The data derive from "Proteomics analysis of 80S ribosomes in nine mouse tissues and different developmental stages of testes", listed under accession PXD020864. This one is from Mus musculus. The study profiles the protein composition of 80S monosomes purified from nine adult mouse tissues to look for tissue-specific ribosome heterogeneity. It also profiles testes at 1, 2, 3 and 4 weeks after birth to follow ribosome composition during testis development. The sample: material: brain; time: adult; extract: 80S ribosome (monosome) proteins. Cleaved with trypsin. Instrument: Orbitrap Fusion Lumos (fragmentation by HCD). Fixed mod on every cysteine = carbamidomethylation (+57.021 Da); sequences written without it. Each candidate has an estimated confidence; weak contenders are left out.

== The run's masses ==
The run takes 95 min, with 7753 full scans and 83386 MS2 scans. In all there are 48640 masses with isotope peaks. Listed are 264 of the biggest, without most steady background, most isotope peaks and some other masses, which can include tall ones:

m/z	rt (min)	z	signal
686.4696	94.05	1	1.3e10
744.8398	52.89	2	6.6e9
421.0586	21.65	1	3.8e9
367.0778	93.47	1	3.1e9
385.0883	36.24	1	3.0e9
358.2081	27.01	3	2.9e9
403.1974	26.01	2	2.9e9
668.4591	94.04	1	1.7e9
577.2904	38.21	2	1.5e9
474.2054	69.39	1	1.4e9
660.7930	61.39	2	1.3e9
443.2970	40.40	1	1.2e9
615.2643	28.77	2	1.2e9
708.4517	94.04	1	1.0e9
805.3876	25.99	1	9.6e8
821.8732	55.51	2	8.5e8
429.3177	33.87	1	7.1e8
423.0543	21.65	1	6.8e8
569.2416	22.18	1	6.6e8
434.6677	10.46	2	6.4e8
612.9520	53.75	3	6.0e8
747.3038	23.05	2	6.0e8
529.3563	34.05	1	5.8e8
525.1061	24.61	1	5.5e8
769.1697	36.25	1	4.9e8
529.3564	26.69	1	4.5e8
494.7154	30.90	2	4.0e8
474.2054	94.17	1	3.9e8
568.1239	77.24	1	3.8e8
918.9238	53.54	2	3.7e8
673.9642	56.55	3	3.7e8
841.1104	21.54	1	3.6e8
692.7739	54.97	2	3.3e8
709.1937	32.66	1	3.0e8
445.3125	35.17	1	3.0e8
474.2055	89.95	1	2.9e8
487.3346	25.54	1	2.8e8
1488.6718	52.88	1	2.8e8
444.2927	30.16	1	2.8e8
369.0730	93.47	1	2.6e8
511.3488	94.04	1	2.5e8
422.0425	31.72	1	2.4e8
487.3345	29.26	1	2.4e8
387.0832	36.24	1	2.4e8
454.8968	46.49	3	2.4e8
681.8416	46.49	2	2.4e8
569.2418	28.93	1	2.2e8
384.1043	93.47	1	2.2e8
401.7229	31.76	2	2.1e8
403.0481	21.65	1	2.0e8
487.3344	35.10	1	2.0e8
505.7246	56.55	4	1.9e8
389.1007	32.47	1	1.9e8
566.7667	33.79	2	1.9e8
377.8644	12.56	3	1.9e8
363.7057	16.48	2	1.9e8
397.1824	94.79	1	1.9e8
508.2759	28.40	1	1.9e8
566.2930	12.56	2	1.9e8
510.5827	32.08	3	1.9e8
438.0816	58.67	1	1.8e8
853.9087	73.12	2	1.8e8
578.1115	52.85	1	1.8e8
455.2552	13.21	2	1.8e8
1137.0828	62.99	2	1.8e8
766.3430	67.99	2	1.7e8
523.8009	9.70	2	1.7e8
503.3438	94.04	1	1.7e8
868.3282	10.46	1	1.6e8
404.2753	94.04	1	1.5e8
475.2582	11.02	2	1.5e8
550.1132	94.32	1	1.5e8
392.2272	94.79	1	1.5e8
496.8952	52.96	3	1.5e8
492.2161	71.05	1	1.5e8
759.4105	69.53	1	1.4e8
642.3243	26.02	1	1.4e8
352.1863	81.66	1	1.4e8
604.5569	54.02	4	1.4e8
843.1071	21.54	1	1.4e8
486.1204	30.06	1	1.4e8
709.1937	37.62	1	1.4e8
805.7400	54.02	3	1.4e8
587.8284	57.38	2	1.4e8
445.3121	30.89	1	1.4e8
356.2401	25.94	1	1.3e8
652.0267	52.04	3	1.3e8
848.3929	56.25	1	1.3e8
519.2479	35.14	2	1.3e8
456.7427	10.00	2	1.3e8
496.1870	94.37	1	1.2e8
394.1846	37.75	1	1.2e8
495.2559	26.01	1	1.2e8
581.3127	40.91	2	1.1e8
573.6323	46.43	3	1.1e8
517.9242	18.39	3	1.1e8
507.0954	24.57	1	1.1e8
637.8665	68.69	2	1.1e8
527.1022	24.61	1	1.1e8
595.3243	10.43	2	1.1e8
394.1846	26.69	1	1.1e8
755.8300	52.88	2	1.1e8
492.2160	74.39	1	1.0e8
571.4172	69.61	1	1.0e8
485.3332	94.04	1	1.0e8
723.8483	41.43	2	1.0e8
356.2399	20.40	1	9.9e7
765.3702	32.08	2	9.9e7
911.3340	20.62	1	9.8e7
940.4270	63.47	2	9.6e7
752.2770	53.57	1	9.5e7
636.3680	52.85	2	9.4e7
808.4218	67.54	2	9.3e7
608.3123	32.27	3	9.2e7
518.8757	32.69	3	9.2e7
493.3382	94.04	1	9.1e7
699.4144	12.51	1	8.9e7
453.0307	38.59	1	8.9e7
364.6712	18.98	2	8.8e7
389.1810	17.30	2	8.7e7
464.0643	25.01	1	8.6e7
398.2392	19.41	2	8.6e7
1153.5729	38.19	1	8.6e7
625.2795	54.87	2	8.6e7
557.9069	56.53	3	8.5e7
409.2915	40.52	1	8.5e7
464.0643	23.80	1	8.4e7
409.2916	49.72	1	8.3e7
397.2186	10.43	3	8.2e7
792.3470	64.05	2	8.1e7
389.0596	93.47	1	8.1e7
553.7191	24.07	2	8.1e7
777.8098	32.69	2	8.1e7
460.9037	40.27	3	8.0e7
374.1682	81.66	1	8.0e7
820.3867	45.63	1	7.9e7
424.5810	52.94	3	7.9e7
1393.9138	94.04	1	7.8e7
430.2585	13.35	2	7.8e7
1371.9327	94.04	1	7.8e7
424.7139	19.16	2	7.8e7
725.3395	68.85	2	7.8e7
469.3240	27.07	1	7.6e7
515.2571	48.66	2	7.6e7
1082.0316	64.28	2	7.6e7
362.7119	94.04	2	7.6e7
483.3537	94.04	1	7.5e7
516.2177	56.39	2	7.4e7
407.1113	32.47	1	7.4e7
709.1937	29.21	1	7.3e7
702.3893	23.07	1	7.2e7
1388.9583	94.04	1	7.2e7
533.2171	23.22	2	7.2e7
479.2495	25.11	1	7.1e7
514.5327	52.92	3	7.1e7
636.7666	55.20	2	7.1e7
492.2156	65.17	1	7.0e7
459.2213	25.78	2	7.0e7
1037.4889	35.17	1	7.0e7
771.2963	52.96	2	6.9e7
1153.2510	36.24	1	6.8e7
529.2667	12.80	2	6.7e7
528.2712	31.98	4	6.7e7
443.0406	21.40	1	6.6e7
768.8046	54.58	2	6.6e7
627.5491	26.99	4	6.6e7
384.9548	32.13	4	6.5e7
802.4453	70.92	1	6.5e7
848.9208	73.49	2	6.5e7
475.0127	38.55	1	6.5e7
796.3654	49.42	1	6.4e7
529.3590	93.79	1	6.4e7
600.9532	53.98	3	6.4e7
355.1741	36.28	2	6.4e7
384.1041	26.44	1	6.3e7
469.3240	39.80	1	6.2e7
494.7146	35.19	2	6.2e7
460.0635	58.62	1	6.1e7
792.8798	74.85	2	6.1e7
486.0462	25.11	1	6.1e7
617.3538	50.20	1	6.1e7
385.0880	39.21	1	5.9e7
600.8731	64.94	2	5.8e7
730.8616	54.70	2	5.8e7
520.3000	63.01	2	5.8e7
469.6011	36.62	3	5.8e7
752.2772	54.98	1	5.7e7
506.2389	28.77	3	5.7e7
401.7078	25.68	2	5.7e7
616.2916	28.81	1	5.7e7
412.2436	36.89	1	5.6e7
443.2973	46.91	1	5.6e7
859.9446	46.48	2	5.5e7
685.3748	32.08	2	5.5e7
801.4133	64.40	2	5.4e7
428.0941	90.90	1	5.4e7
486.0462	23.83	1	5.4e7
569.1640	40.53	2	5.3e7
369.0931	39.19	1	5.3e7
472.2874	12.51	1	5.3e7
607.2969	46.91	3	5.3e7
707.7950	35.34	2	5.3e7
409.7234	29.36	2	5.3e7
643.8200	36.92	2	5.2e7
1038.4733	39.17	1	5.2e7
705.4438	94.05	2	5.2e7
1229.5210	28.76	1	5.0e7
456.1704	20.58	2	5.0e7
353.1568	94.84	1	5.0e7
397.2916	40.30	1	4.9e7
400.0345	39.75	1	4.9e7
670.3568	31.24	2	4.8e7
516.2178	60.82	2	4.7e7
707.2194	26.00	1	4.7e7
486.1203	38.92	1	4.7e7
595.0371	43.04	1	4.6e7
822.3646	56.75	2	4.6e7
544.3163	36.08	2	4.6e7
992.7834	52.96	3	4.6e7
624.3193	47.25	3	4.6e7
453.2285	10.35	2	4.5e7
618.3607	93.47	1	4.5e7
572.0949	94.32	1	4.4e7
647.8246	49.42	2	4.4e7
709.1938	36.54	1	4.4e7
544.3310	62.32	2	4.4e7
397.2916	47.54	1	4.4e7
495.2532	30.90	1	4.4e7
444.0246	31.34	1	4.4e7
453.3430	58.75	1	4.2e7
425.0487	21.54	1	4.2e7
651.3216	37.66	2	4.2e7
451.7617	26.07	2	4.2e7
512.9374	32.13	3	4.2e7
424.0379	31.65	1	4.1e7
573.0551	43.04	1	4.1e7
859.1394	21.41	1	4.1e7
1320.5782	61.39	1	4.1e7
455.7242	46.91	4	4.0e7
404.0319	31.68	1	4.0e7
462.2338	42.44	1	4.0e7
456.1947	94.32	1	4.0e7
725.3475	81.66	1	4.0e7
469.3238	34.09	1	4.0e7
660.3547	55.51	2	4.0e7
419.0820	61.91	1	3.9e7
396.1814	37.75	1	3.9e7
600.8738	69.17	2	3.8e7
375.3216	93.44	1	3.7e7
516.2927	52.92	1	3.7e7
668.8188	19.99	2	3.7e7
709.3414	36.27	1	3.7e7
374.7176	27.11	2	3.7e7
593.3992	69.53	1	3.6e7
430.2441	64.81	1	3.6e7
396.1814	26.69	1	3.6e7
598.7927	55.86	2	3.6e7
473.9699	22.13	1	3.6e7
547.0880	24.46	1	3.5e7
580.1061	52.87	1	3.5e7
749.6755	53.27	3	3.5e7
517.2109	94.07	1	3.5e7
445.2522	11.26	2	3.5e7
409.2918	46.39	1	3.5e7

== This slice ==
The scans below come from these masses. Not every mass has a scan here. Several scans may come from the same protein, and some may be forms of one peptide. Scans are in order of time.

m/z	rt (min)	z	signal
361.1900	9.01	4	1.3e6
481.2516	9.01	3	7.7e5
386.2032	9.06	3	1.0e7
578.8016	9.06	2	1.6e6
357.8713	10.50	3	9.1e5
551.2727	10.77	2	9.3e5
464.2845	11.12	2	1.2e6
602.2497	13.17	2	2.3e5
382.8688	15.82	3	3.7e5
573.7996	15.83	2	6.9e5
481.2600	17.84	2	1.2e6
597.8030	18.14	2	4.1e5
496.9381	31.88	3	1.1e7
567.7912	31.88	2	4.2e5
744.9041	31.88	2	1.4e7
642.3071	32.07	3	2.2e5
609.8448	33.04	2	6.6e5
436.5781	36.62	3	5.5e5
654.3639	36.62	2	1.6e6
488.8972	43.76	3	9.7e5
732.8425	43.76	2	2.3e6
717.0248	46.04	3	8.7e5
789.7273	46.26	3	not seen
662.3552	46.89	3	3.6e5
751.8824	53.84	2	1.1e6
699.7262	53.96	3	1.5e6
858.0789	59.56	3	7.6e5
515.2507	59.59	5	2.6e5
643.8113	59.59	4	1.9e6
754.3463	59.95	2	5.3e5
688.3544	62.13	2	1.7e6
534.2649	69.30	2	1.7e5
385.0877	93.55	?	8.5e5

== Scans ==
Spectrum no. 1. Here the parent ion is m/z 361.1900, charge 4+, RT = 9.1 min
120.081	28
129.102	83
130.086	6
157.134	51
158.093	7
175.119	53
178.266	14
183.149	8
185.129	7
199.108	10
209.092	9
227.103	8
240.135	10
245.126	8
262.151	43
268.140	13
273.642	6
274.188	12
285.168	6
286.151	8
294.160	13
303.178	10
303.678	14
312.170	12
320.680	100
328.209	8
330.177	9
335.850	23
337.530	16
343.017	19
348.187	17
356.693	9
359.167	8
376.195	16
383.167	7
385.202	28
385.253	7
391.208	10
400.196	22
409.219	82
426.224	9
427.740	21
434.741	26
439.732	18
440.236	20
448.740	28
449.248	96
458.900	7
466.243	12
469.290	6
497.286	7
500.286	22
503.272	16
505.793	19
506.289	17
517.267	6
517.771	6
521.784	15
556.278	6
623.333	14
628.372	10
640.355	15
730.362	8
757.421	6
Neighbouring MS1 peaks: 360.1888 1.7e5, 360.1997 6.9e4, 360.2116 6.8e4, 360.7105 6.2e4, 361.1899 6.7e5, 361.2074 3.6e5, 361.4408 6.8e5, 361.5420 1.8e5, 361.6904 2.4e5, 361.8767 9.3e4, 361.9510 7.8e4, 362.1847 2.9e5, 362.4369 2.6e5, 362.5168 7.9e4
Peak assignments: y1 (175.119) | y2 (262.151) | y3 (409.219) | y4++ (273.642) | y6 (730.362) | y9++ (521.784) | y9+++ (348.187) | b2 (285.168) | b3 (400.196) | b5 (556.278) | b6++ (356.693) | b8++ (448.740) | b9++ (517.267) | y1-NH3 (158.093) | y2-NH3 (245.126) | y3-H2O (391.208) | b2-NH3 (268.140) | b3-NH3 (383.167) | b8-H2O++ (439.732) | F immonium (120.081) | b8-H2O++ isotope (440.236) | b9++ isotope (517.771)
Best match: QRN(+0.98)GVRPSHFSR, probability 95%
Protein: Small ribosomal subunit protein eS19 (Rps19, Q9CZX8)

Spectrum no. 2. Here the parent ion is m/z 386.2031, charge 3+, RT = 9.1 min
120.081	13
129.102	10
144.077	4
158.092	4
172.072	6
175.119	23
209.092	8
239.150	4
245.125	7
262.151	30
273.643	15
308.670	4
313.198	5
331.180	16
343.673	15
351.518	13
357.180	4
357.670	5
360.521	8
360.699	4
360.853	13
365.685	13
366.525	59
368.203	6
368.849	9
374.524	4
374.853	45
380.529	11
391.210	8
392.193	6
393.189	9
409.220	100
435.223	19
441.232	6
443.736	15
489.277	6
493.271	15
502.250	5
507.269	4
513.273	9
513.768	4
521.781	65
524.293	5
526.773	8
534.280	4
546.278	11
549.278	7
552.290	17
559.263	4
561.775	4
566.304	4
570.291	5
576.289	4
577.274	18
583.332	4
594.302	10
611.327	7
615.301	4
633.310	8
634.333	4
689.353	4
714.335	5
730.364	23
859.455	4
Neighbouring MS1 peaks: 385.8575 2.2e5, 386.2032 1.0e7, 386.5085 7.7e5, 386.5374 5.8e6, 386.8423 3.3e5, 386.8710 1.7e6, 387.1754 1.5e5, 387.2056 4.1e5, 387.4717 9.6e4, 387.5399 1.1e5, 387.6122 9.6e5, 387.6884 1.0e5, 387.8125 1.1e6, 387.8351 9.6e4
Compared with scan 1, this peptide measures about 285.14 Da lighter. Recurring here: that scan's y1, y2, y3, y4++, y6 and y9++.
Peak assignments: y1 (175.119) | y2 (262.151) | y3 (409.220) | y4 (546.278) | y4++ (273.643) | y5 (633.310) | y6 (730.364) | y6++ (365.685) | y7++ (443.736) | y8++ (493.271) | y9++ (521.781) | b2 (172.072) | b5 (524.293) | b6 (611.327) | y1-NH3 (158.092) | y2-NH3 (245.125) | y3-H2O (391.210) | y3-NH3 (392.193) | y5-H2O (615.301) | y7-NH3++ (435.223) | y9-NH3++ (513.273) | b5-NH3 (507.269) | b6-NH3 (594.302) | a2 (144.077) | a6 (583.332) | precursor-NH3+++ (380.529) | int(GVR) (313.198) | F immonium (120.081)
Best match: NGVRPSHFSR, probability 99%
Protein: Small ribosomal subunit protein eS19 (Rps19, Q9CZX8)

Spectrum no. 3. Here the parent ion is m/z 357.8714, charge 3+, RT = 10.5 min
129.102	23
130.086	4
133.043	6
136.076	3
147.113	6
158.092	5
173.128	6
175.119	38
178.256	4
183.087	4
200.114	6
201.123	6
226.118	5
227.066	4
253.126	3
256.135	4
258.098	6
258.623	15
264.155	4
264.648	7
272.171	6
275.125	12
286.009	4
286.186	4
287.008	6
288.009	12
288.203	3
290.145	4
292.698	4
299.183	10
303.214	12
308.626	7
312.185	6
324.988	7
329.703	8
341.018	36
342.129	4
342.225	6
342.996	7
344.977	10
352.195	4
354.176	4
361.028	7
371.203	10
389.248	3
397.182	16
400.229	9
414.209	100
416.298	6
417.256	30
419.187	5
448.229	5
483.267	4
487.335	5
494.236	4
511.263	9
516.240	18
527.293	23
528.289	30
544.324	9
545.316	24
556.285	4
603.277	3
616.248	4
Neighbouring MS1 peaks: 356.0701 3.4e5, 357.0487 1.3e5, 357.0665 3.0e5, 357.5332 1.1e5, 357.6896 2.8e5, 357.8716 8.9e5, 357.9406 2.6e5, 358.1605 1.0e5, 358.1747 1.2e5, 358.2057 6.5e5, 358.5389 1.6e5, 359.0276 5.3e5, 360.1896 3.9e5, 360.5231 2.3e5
Peak assignments: y1 (175.119) | y2 (303.214) | y3 (417.256) | y4 (545.316) | y5++ (329.703) | b1 (200.114) | b2 (299.183) | b3 (414.209) | b4 (527.293) | y1-NH3 (158.092) | y2-NH3 (286.186) | y3-NH3 (400.229) | y4-NH3 (528.289) | y4-NH3++ (264.648) | b3-NH3 (397.182) | precursor-NH3+++ (352.195) | int(QNK) (371.203)
Best match: (+43.01)-RVDIQNKR, probability 90%
Protein: Transcriptional activator protein Pur-alpha (Pura, P42669)

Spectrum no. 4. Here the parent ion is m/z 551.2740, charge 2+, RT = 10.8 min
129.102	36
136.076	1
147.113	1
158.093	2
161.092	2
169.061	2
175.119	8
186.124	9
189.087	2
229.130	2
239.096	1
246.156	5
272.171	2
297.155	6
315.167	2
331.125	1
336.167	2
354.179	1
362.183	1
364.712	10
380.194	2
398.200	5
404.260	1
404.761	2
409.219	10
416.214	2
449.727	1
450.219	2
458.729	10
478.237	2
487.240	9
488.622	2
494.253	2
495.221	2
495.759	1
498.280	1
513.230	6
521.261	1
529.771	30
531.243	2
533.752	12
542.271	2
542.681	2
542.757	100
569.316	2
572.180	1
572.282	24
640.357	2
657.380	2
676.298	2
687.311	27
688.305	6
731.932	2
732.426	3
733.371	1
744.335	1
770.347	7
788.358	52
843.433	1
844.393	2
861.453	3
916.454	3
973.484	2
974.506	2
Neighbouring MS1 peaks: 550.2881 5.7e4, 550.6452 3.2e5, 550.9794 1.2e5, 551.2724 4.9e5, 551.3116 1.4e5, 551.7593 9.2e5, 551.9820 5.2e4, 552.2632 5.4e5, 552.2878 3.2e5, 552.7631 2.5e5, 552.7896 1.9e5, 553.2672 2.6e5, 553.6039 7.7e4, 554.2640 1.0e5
Peak assignments: y1 (175.119) | y2 (272.171) | y6 (657.380) | y7++ (364.712) | y10++ (494.253) | y1-NH3 (158.093) | y4-NH3 (498.280) | y5-NH3 (569.316) | y6-NH3 (640.357) | precursor-H2O++ (542.271) | precursor-NH3++ (542.757) | int(GSDA) (331.125)
Best match: (+43.01)-AGSDAAASRPR, probability 55%
Protein: Large ribosomal subunit protein eL6 (Rpl6, P47911), if the peptide is right

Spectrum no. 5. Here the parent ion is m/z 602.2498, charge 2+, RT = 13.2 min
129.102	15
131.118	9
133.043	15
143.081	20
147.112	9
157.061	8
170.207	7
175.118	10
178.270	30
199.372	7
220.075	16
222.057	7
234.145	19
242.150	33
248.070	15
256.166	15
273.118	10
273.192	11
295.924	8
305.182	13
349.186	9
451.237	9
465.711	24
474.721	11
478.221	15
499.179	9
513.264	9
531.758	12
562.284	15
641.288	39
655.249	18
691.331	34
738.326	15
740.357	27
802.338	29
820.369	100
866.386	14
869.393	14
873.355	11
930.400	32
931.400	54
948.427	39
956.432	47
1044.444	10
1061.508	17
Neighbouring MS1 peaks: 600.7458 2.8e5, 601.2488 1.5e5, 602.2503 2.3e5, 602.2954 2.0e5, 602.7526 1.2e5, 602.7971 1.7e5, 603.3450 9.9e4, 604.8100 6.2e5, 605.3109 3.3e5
Peak assignments: y1 (175.118) | y3 (349.186) | y4 (478.221) | y5 (641.288) | y6 (740.357) | y7 (869.393) | y8 (956.432) | b2 (248.070) | a1 (133.043) | a2 (220.075)
Best match: CSSEVYESSR, probability 99%
Protein: Copine-4 (Cpne4, Q8BLR2)
Further peaks fit a co-eluting peptide: AALQEEEQASK, 2+, precursor 602.30. Ions: b2 (143.081) | y1 (147.112) | y2 (234.145) | b3 (256.166) | y3 (305.182) | b5 (513.264) | y5 (562.284) | y7 (820.369) | y8 (948.427) | y9 (1061.508)

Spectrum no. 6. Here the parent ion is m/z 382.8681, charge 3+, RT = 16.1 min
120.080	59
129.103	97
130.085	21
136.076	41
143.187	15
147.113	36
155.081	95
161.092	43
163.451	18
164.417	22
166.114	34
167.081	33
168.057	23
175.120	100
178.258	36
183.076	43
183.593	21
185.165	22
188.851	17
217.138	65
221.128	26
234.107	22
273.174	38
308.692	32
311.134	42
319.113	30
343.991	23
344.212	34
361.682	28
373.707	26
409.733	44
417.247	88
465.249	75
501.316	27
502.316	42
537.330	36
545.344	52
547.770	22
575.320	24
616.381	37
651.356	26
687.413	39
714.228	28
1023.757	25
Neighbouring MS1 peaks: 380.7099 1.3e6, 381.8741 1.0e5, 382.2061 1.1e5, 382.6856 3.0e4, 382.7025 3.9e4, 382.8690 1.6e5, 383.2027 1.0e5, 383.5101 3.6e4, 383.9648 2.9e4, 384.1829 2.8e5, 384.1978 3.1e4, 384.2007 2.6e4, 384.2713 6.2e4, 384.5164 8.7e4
Peak assignments: y1 (175.120) | y3 (417.247) | y4 (545.344) | y4++ (273.174) | y5 (616.381) | y5++ (308.692) | y6 (687.413) | y6++ (344.212) | y7++ (409.733) | y8-NH3++ (465.249) | b2-H2O (183.076) | b3-H2O (311.134)
Best match: EAQMAAKLER, probability 99%
Protein: Stathmin (Stmn1, P54227)

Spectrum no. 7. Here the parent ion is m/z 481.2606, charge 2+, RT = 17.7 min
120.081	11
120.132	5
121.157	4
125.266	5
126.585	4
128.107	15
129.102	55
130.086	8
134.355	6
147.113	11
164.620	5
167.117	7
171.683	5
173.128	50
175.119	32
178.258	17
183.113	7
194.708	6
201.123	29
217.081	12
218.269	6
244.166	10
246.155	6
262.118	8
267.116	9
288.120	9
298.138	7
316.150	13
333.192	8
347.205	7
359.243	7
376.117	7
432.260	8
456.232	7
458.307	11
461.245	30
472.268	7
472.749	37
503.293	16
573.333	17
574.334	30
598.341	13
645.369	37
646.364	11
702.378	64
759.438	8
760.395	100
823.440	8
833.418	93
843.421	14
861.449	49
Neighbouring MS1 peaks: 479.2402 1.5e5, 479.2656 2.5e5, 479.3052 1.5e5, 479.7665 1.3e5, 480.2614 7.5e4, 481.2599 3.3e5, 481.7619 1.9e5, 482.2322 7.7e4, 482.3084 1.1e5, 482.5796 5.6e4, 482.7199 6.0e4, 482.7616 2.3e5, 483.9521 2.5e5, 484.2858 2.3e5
Peak assignments: y1 (175.119) | y2 (246.155) | y3 (359.243) | y4 (458.307) | y5 (573.333) | y6 (702.378) | y7 (833.418) | precursor-NH3++ (472.749) | int(MED) (376.117)
Best match: KMEDVIAR, probability 99%
Protein: Regulator of G-protein signaling 7 (Rgs7, O54829)
Further peaks fit a co-eluting peptide: VTDALNATR, 2+, precursor 480.76. Ions: b2 (201.123) | b3 (316.150) | y3 (347.205) | y4 (461.245) | y5 (574.334) | y6 (645.369) | y7 (760.395)

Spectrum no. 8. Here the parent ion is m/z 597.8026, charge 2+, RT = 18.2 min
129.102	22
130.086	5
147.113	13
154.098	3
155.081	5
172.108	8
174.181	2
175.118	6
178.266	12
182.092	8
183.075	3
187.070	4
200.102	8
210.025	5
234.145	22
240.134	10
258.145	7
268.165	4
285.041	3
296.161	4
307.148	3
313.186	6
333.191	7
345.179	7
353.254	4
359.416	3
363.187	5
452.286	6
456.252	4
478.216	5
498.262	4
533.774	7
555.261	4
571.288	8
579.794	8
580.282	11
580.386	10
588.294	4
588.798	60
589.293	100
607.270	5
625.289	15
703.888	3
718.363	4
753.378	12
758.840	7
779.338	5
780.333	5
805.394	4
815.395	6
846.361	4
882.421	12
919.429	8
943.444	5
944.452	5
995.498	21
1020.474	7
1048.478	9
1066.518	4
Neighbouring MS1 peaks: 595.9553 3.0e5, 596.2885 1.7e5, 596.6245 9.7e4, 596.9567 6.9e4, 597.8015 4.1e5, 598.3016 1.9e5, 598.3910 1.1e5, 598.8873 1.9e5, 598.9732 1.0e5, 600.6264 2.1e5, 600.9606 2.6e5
Peak assignments: y1 (147.113) | y2 (234.145) | y3 (363.187) | y4 (478.216) | y5 (625.289) | y6 (753.378) | y7 (882.421) | y8 (995.498) | y8++ (498.262) | y9++ (533.774) | b2 (200.102) | b3 (313.186) | b9 (1048.478) | y1-H2O (129.102) | y1-NH3 (130.086) | y3-H2O (345.179) | y5-H2O (607.270) | b2-H2O (182.092) | b2-NH3 (183.075) | b3-NH3 (296.161) | b7-NH3 (815.395) | b8-H2O (943.444) | b8-NH3 (944.452) | a2 (172.108) | precursor-H2O++ (588.798) | precursor-NH3++ (589.293) | int(EK-H2O) (240.134) | int(EK) (258.145)
Best match: QALEKFDESK, probability 99%
Protein: Endophilin-A1 (Sh3gl2, Q62420)

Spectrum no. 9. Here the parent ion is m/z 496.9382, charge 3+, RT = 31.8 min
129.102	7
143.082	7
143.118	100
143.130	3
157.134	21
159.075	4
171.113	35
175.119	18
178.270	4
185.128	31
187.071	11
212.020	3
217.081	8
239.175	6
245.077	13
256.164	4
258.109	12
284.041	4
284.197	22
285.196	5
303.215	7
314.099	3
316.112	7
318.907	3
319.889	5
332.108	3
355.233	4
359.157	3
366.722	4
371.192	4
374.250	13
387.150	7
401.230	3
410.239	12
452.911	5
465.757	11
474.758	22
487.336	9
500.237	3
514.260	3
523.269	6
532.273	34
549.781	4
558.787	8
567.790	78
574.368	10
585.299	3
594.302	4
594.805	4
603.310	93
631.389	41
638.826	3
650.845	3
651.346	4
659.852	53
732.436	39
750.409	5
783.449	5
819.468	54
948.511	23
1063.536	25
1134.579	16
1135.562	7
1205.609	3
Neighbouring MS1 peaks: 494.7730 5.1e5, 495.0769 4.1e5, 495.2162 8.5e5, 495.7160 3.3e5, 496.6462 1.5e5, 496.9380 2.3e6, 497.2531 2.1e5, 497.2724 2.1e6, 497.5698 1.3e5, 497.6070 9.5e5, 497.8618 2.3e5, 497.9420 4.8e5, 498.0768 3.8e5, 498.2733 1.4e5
Peak assignments: y1 (175.119) | y2 (303.215) | y3 (374.250) | y4 (487.336) | y5 (574.368) | y6 (631.389) | y7 (732.436) | y7++ (366.722) | y8 (819.468) | y8++ (410.239) | y9 (948.511) | y9++ (474.758) | y10 (1063.536) | y10++ (532.273) | y11 (1134.579) | y11++ (567.790) | y12 (1205.609) | y12++ (603.310) | y13++ (659.852) | b2 (171.113) | b3 (284.197) | b4 (355.233) | y8-H2O++ (401.230) | y9-H2O++ (465.757) | y10-H2O++ (523.269) | y11-H2O++ (558.787) | y12-H2O++ (594.302) | y13-H2O++ (650.845) | a2 (143.118) | int(AA) (143.082) | int(LA-CO) (157.134) | int(TG) (159.075) | int(LA) (185.128) | int(AD) (187.071) | int(ES) (217.081) | int(DE) (245.077) | int(LAA) (256.164) | int(AAD) (258.109) | int(DES-H2O) (314.099) | int(ADE) (316.112) | int(DES) (332.108) | int(LAAD) (371.192) | int(AADE) (387.150) | y12-H2O++ isotope (594.805) | y13-H2O++ isotope (651.346)
Best match: GILAADESTGSIAKR, probability 99%
Protein: Fructose-bisphosphate aldolase A (Aldoa, P05064)

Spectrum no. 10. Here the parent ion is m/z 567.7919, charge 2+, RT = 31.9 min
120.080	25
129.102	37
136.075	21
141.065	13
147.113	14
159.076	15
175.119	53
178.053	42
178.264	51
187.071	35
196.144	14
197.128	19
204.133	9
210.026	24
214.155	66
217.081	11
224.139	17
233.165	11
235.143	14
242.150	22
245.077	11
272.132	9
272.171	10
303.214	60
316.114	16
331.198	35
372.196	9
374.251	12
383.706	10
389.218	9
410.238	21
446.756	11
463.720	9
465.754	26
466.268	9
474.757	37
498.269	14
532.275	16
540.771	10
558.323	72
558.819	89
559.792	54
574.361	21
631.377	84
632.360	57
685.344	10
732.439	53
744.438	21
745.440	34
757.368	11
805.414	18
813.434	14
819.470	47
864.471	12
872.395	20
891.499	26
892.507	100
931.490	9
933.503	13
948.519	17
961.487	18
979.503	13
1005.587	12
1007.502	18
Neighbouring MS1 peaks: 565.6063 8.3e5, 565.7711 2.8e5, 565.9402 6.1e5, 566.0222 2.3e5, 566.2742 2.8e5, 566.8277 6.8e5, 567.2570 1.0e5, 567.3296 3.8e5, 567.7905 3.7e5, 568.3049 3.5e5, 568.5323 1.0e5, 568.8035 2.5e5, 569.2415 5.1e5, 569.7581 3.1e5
Relative to scan 9, the neutral mass is about 354.22 Da lighter. The two peak together, so the shorter may have broken off the longer in the ion source. The peaks in common include that scan's y3, y5, y7, y8, y8++, y9, y9++ and y10++.
Peak assignments: y1 (175.119) | y2 (303.214) | y3 (374.251) | y5 (574.361) | y7 (732.439) | y8 (819.470) | y8++ (410.238) | y9 (948.519) | y9++ (474.757) | y10++ (532.275) | b2 (187.071) | b3 (316.114) | y9-NH3 (931.490) | y9-H2O++ (465.754) | a2 (159.076)
Best match: ADESTGSIAKR, probability 99%
Protein: Fructose-bisphosphate aldolase A (Aldoa, P05064)

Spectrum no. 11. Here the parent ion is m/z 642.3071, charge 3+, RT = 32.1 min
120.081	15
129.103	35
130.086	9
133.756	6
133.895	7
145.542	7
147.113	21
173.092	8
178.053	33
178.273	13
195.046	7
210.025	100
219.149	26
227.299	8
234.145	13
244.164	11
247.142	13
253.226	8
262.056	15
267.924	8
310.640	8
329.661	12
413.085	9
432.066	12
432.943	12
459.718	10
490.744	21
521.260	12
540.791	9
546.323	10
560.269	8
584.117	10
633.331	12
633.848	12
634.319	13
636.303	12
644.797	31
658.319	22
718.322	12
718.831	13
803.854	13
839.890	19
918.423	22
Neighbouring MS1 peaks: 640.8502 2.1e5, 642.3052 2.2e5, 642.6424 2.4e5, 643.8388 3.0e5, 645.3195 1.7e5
Peak assignments: y1 (147.113) | y2 (234.145) | y5 (521.260) | y6 (658.319) | y6++ (329.661) | y8 (918.423) | y8++ (459.718) | y12++ (644.797) | y13++ (718.322) | y15++ (839.890) | b2 (247.142) | y1-H2O (129.103) | y1-NH3 (130.086) | y3-H2O++ (173.092) | a2 (219.149) | precursor-H2O+++ (636.303) | F immonium (120.081)
Best match: FVKDFPGSEPYHSAESK, probability 99%
Protein: Septin-4 (Septin4, P28661)

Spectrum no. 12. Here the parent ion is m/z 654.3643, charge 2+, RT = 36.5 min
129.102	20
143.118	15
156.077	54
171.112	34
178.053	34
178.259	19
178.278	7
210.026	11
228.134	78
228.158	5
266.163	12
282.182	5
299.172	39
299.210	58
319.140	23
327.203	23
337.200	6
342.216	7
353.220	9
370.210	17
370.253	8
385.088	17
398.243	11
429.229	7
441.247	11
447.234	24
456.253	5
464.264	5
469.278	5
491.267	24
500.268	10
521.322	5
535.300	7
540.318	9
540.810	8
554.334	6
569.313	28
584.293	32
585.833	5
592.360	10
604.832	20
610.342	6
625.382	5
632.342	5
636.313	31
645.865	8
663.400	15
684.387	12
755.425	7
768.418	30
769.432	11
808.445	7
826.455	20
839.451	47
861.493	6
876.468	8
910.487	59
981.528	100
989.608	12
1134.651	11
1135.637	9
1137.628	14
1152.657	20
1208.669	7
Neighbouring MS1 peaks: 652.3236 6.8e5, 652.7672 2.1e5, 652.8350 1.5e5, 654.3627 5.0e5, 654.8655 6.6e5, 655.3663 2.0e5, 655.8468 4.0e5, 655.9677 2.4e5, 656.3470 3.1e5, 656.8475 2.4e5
Peak assignments: y1 (156.077) | y2 (319.140) | y3 (447.234) | y4 (584.293) | y6 (768.418) | y7 (839.451) | y8 (910.487) | y9 (981.528) | y9++ (491.267) | y10++ (540.810) | y11 (1137.628) | y11++ (569.313) | y12 (1208.669) | y12++ (604.832) | b2 (171.112) | b3 (228.134) | b4 (327.203) | b5 (398.243) | b6 (469.278) | b7 (540.318) | b10 (861.493) | b11 (989.608) | b12 (1152.657) | b12-H2O (1134.651) | b12-NH3 (1135.637) | a2 (143.118) | a4 (299.210) | int(HK) (266.163) | int(AGVA) (299.172) | int(AHK) (337.200)
Best match: VAGVAAALAHKYH, probability 99%
Protein: Beta-globin (Hbb-bs, A8DUK4)

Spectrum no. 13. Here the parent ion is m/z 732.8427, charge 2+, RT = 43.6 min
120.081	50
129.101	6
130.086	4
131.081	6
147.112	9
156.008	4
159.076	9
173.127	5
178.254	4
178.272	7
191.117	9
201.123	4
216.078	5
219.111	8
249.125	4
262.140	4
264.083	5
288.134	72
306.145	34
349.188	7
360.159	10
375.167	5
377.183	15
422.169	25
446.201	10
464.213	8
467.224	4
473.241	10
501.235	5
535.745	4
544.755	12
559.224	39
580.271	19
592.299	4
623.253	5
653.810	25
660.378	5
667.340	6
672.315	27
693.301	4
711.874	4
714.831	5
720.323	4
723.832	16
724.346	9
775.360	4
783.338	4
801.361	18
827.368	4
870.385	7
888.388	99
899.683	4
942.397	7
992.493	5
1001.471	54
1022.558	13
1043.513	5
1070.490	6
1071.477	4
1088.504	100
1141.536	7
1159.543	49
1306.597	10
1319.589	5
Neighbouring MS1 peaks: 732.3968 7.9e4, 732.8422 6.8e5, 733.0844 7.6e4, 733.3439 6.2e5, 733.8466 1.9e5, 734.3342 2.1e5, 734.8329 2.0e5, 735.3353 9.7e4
Peak assignments: y1 (147.112) | y2 (262.140) | y3 (422.169) | y4 (559.224) | y5 (672.315) | y6 (801.361) | y7 (888.388) | y8 (1001.471) | y8++ (501.235) | y9 (1088.504) | y9++ (544.755) | y10 (1159.543) | y10++ (580.271) | y11 (1306.597) | y11++ (653.810) | b2 (159.076) | b3 (306.145) | b4 (377.183) | b5 (464.213) | b10 (1043.513) | y1-H2O (129.101) | y1-NH3 (130.086) | y6-H2O (783.338) | y7-H2O (870.385) | y9-H2O (1070.490) | y9-NH3 (1071.477) | y9-H2O++ (535.745) | y10-H2O (1141.536) | b3-H2O (288.134) | b5-H2O (446.201) | b8-H2O (775.360) | a2 (131.081) | a4 (349.188) | precursor-H2O++ (723.832) | int(SL-CO) (173.127) | int(FA-CO) (191.117) | int(SL) (201.123) | int(FA) (219.111) | int(TF) (249.125) | int(SELH) (467.224) | F immonium (120.081)
Best match: GTFASLSELHCDK, probability 99%
Protein: Beta-globin (Hbb-bs, A8DUK4) (or a close relative)

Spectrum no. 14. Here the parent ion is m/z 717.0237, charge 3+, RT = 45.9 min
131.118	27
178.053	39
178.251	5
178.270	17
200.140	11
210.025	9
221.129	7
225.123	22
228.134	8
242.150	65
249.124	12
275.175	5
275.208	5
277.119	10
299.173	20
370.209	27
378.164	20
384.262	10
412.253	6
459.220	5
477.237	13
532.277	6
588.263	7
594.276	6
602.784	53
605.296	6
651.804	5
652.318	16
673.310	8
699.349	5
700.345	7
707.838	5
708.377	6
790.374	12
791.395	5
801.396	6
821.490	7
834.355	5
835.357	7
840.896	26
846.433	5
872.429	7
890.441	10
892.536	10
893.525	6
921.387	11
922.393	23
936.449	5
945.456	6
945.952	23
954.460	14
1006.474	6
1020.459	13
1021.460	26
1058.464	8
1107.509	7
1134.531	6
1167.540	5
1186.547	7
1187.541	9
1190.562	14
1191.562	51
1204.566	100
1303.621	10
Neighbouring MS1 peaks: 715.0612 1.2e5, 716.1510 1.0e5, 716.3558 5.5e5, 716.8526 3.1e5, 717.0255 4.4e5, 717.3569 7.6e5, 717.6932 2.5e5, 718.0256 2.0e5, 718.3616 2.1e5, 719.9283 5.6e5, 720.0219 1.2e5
Peak assignments: y2 (275.175) | y4 (532.277) | y9 (1107.509) | y10 (1204.566) | y10++ (602.784) | y11++ (652.318) | y13++ (790.374) | y14++ (840.896) | y15++ (890.441) | y16++ (954.460) | b2 (242.150) | b3 (370.209) | b7 (846.433) | b11 (1303.621) | y10-H2O (1186.547) | y10-NH3 (1187.541) | y10-NH3++ (594.276) | y12-H2O++ (707.838) | y16-H2O++ (945.456) | y16-NH3++ (945.952) | b2-NH3 (225.123) | int(QV-CO) (200.140) | int(TF-CO) (221.129) | int(QV) (228.134) | int(TF) (249.124) | int(FE) (277.119) | int(TFE) (378.164) | int(VTFE) (477.237)
Best match: LQQVTFEVPTCEGKEQQK, probability 99%
Protein: Synaptoporin (Synpr, Q8BGN8)

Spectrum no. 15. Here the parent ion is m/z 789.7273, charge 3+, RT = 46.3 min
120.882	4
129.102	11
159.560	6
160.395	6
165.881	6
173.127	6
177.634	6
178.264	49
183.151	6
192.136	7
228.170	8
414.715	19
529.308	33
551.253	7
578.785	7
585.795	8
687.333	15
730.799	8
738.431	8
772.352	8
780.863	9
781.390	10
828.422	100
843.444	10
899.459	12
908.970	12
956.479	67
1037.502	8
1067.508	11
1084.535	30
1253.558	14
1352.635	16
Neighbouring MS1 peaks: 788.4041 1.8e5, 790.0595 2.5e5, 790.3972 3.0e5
Peak assignments: y5 (529.308) | y8 (828.422) | y8++ (414.715) | y9 (899.459) | y10 (956.479) | y11 (1084.535) | y18++ (908.970) | b5 (551.253) | y11-NH3 (1067.508)
Best match: LGDQHADKAFSIQGAPSDSGPLR, probability 90%
Protein: Amphiphysin (Amph, Q7TQF7)

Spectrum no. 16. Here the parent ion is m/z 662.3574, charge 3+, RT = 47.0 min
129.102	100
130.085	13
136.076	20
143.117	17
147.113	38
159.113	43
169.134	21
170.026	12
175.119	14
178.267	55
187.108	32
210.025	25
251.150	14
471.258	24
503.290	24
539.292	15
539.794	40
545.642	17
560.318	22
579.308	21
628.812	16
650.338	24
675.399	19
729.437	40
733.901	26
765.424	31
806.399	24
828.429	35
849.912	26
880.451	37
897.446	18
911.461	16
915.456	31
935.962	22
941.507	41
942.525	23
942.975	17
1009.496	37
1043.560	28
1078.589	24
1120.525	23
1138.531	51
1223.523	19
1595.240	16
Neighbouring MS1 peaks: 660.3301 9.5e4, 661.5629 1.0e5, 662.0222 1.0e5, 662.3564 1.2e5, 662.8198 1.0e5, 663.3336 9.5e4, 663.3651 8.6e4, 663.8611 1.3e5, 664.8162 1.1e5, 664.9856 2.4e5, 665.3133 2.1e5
Peak assignments: y1 (147.113) | y6 (729.437) | y8 (941.507) | y8++ (471.258) | b8 (828.429) | b9 (915.456) | b10 (1043.560) | b15++ (806.399) | y1-H2O (129.102) | y1-NH3 (130.085) | b9-H2O (897.446) | a2 (143.117)
Best match: GISDRDALSKPDPCVILK picked at isotope +1, probability 90%
Protein: Copine-4 (Cpne4, Q8BLR2)

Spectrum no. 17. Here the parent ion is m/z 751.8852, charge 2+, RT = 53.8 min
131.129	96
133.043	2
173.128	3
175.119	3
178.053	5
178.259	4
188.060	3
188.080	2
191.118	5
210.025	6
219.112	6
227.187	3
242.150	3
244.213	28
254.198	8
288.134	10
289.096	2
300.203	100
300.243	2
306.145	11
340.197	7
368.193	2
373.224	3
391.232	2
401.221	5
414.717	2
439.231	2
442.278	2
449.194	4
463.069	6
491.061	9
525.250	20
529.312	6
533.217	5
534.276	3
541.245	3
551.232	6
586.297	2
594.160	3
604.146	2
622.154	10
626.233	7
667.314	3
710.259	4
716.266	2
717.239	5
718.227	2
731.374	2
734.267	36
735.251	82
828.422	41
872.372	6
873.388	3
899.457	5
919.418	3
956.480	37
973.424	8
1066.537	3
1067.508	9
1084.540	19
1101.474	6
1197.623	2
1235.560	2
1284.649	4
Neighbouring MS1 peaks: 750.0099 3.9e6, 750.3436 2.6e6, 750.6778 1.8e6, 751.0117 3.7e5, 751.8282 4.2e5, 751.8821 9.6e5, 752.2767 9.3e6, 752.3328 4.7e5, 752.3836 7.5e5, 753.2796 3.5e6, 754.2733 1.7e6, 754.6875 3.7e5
Against scan 15, this peptide measures about 864.40 Da lighter. Shared peaks include scan 15's y5, y8, y8++, y9, y10 and y11.
Peak assignments: y1 (175.119) | y4 (442.278) | y5 (529.312) | y7 (731.374) | y8 (828.422) | y8++ (414.717) | y9 (899.457) | y10 (956.480) | y11 (1084.540) | y12 (1197.623) | y13 (1284.649) | b2 (219.112) | b3 (306.145) | y11-H2O (1066.537) | y11-NH3 (1067.508) | b3-H2O (288.134) | b4-H2O (401.221) | b6-H2O (586.297) | b12-NH3 (1101.474) | a2 (191.118)
Best match: AFSIQGAPSDSGPLR, probability 99%
Protein: Amphiphysin (Amph, Q7TQF7)

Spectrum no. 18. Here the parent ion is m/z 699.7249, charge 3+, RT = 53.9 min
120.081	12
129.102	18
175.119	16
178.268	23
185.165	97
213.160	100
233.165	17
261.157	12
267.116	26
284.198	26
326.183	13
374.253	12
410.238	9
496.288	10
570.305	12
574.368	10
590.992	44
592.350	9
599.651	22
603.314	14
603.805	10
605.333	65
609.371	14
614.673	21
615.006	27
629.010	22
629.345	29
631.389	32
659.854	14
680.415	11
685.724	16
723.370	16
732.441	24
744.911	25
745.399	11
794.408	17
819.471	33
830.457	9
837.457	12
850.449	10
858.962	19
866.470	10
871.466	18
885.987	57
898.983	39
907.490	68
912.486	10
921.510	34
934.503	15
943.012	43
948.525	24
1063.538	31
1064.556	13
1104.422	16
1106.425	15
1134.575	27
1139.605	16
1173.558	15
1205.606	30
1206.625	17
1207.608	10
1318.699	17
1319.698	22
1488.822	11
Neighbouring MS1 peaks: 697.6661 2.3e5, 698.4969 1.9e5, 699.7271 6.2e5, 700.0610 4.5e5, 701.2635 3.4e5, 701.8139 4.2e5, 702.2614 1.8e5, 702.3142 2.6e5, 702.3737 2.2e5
Compared with scan 9, the neutral mass is about 608.36 Da heavier. Shared peaks include that scan's y8, y8++, y9, y10, y11, y12, y12++ and y13++.
Peak assignments: y1 (175.119) | y3 (374.253) | y5 (574.368) | y6 (631.389) | y7 (732.441) | y8 (819.471) | y8++ (410.238) | y9 (948.525) | y10 (1063.538) | y11 (1134.575) | y12 (1205.606) | y12++ (603.314) | y13 (1318.699) | y13++ (659.854) | y15 (1488.822) | y15++ (744.911) | y16++ (830.457) | y17++ (858.962) | y18++ (907.490) | y18+++ (605.333) | y19++ (943.012) | y19+++ (629.010) | b2 (213.160) | b3 (284.198) | b6 (609.371) | y17-NH3++ (850.449) | y18-NH3++ (898.983) | y19-NH3++ (934.503) | b6-NH3 (592.350) | a2 (185.165) | int(PGK(+43.01)) (326.183) | int(PGK(+43.01)GI) (496.288) | y19+++ isotope (629.345) | y13 isotope (1319.698)
Best match: IVAPGK(+43.01)GILAADESTGSIAKR, probability 90%
Protein: Fructose-bisphosphate aldolase A (Aldoa, P05064)

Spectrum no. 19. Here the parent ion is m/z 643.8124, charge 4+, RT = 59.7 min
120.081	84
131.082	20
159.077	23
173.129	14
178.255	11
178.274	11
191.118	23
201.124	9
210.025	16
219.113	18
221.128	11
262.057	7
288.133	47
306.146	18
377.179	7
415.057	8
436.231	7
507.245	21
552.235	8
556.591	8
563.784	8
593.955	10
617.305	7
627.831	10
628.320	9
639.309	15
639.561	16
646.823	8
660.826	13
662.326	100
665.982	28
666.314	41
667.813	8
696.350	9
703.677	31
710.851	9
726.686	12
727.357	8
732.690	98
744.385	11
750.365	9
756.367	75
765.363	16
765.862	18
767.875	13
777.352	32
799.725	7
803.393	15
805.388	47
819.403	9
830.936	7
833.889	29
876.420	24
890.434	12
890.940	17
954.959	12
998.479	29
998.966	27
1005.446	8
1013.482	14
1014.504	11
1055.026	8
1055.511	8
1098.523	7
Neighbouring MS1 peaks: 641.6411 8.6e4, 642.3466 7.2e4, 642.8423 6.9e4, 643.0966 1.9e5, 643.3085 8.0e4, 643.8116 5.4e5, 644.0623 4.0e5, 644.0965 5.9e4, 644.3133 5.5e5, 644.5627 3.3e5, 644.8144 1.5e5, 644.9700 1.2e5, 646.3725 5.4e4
Relative to scan 13, the neutral mass is about 1107.55 Da heavier. Shared peaks include that scan's b2, b3 and b4. Moved by the same mass, divided by the ion's charge: that scan's y8++ to 1055.026 (y17++ here), y9++ to 1098.523 (y18++ here).
Peak assignments: y3 (436.231) | y5 (662.326) | y6 (777.352) | y7 (876.420) | y8 (1013.482) | y8++ (507.245) | y9++ (563.784) | y10++ (627.831) | y12++ (765.363) | y13++ (833.889) | y14++ (890.434) | y14+++ (593.955) | y15++ (954.959) | y16++ (998.479) | y16+++ (665.982) | y17++ (1055.026) | y17+++ (703.677) | y18++ (1098.523) | y18+++ (732.690) | y19+++ (756.367) | y20+++ (805.388) | b2 (159.077) | b3 (306.146) | b4 (377.179) | b3-H2O (288.133) | a2 (131.082) | precursor-H2O++++ (639.309) | precursor-NH3++++ (639.561) | int(SL-CO) (173.129) | int(FA-CO) (191.118) | int(SL) (201.124) | int(FA) (219.113) | F immonium (120.081) | y16+++ isotope (666.314) | y12++ isotope (765.862) | y14++ isotope (890.940)
Best match: GTFASLSELHCDKLHVDPENFR, probability 99%
Protein: Beta-globin (Hbb-bs, A8DUK4) (or a close relative)

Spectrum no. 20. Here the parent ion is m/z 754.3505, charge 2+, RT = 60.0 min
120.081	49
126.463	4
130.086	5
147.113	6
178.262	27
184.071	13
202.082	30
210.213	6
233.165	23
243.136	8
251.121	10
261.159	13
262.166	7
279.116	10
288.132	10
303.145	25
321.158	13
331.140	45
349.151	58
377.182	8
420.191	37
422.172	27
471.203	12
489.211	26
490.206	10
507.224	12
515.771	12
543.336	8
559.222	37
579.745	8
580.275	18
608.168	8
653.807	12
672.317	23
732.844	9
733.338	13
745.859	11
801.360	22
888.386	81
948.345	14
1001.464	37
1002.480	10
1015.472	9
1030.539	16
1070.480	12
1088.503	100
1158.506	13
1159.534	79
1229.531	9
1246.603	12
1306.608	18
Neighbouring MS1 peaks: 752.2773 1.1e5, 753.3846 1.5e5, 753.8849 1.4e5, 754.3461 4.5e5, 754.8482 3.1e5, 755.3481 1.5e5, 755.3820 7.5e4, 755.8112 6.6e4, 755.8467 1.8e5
Against scan 13, the neutral mass is about 43.02 Da heavier. The peaks in common include scan 13's y6, y7, y8, y9, y10, y10++, y11 and y11++. Shifted by that mass: scan 13's b3 to 349.151, b4 to 420.191, b5 to 507.224.
Peak assignments: y1 (147.113) | y3 (422.172) | y4 (559.222) | y5 (672.317) | y6 (801.360) | y7 (888.386) | y8 (1001.464) | y9 (1088.503) | y10 (1159.534) | y10++ (580.275) | y11 (1306.608) | y11++ (653.807) | b2 (202.082) | b3 (349.151) | b4 (420.191) | b5 (507.224) | y1-NH3 (130.086) | y9-H2O (1070.480) | b2-H2O (184.071) | b3-H2O (331.140) | b5-H2O (489.211) | a3 (321.158) | int(EL) (243.136) | F immonium (120.081)
Best match: (+43.01)-GTFASLSELHCDK, probability 90%
Protein: Beta-globin (Hbb-bs, A8DUK4) (or a close relative)

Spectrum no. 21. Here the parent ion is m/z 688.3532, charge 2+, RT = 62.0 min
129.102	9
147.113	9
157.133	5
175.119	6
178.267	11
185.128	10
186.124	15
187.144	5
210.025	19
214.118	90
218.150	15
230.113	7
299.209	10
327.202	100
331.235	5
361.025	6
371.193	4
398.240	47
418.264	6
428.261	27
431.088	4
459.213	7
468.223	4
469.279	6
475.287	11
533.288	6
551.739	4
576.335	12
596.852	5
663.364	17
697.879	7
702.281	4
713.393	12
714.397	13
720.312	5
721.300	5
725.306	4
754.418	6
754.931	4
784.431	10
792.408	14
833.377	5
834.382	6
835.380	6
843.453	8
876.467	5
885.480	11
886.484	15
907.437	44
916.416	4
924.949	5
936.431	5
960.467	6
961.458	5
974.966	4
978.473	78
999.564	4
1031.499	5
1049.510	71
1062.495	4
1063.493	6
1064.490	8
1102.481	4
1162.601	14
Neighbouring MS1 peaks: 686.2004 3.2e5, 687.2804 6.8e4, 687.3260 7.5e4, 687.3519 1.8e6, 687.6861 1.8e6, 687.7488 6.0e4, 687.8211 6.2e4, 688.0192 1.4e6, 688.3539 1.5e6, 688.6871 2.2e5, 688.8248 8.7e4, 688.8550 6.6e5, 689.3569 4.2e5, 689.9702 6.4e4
Peak assignments: y1 (147.113) | y2 (218.150) | y3 (331.235) | y4 (418.264) | y5 (475.287) | y6 (576.335) | y7 (663.364) | y8 (792.408) | y9 (907.437) | y10 (978.473) | y11 (1049.510) | y12 (1162.601) | b2 (214.118) | b3 (327.202) | b4 (398.240) | b5 (469.279) | y1-H2O (129.102) | y10-H2O (960.467) | y11-H2O (1031.499) | a2 (186.124) | a3 (299.209) | int(LA-CO) (157.133) | int(LA) (185.128) | int(LAAD) (371.193)
Best match: (+43.01)-GILAADESTGSIAK, probability 90%
Protein: Fructose-bisphosphate aldolase A (Aldoa, P05064)

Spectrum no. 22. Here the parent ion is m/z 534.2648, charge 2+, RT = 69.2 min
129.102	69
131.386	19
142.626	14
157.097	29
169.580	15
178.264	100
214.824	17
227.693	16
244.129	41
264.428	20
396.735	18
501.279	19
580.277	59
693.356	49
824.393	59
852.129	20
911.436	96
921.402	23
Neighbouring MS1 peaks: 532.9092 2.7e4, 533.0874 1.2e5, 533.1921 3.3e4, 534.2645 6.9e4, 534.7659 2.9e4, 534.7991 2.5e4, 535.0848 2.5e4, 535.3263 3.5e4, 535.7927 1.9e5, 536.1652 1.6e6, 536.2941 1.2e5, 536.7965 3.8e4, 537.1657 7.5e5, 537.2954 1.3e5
Peak assignments: y5 (580.277) | y6 (693.356) | y7 (824.393) | y8 (911.436) | b1 (157.097) | b2 (244.129) | b8 (921.402) | a1 (129.102)
Best match: (+43.01)-LSMINTMSK, probability 70%
Protein: Endophilin-A1 (Sh3gl2, Q62420), if the peptide is right

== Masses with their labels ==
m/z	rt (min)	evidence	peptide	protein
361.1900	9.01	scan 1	QRN(+0.98)GVRPSHFSR	Rps19
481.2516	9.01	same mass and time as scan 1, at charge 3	QRN(+0.98)GVRPSHFSR	Rps19
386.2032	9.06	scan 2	NGVRPSHFSR	Rps19
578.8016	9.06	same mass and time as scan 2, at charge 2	NGVRPSHFSR	Rps19
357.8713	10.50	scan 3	(+43.01)-RVDIQNKR	Pura
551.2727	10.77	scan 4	(+43.01)-AGSDAAASRPR (uncertain)	Rpl6, if the peptide is right
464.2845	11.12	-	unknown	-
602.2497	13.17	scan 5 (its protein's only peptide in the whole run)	CSSEVYESSR	Cpne4 (rests on one peptide)
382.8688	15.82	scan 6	EAQMAAKLER	Stmn1
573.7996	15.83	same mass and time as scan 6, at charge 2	EAQMAAKLER	Stmn1
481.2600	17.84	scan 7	KMEDVIAR	Rgs7
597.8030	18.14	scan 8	QALEKFDESK	Sh3gl2
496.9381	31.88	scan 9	GILAADESTGSIAKR	Aldoa
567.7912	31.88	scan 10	ADESTGSIAKR	Aldoa
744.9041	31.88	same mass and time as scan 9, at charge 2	GILAADESTGSIAKR	Aldoa
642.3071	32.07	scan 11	FVKDFPGSEPYHSAESK	Septin4
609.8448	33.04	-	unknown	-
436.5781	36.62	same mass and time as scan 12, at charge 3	VAGVAAALAHKYH	Hbb-bs
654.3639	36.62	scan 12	VAGVAAALAHKYH	Hbb-bs
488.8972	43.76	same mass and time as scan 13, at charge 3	GTFASLSELHCDK	Hbb-bs (or a close relative)
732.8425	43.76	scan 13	GTFASLSELHCDK	Hbb-bs (or a close relative)
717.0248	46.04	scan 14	LQQVTFEVPTCEGKEQQK	Synpr
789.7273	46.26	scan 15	LGDQHADKAFSIQGAPSDSGPLR	Amph
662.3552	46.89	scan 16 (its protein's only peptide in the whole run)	GISDRDALSKPDPCVILK picked at isotope +1	Cpne4 (rests on one peptide)
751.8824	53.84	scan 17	AFSIQGAPSDSGPLR	Amph
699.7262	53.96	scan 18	IVAPGK(+43.01)GILAADESTGSIAKR	Aldoa
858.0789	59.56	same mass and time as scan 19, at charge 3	GTFASLSELHCDKLHVDPENFR	Hbb-bs (or a close relative)
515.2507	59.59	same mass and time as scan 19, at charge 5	GTFASLSELHCDKLHVDPENFR	Hbb-bs (or a close relative)
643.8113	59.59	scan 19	GTFASLSELHCDKLHVDPENFR	Hbb-bs (or a close relative)
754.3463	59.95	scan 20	(+43.01)-GTFASLSELHCDK	Hbb-bs (or a close relative)
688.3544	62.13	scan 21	(+43.01)-GILAADESTGSIAK	Aldoa
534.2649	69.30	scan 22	(+43.01)-LSMINTMSK (uncertain)	Sh3gl2, if the peptide is right
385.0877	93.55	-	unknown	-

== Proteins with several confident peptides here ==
- Scans 1 and 2: 2 peptides of Small ribosomal subunit protein eS19 (Rps19, Q9CZX8). These scans cover residues 83-94 of its 145 residues.
- Scans 5 and 16: 2 peptides of Copine-4 (Cpne4, Q8BLR2). These scans cover residues 34-51 and 544-553 of its 557 residues.
- Scans 9, 10, 18 and 21: 4 peptides of Fructose-bisphosphate aldolase A (Aldoa, P05064). These scans cover residues 23-43 of its 364 residues.
- Scans 12, 13, 19 and 20: 3 peptides of Beta-globin (Hbb-bs, A8DUK4). These scans cover residues 84-105 and 135-147 of its 147 residues. 2 of the peptides could also come from a close relative.
- Scans 15 and 17: 2 peptides of Amphiphysin (Amph, Q7TQF7). These scans cover residues 234-256 of its 686 residues.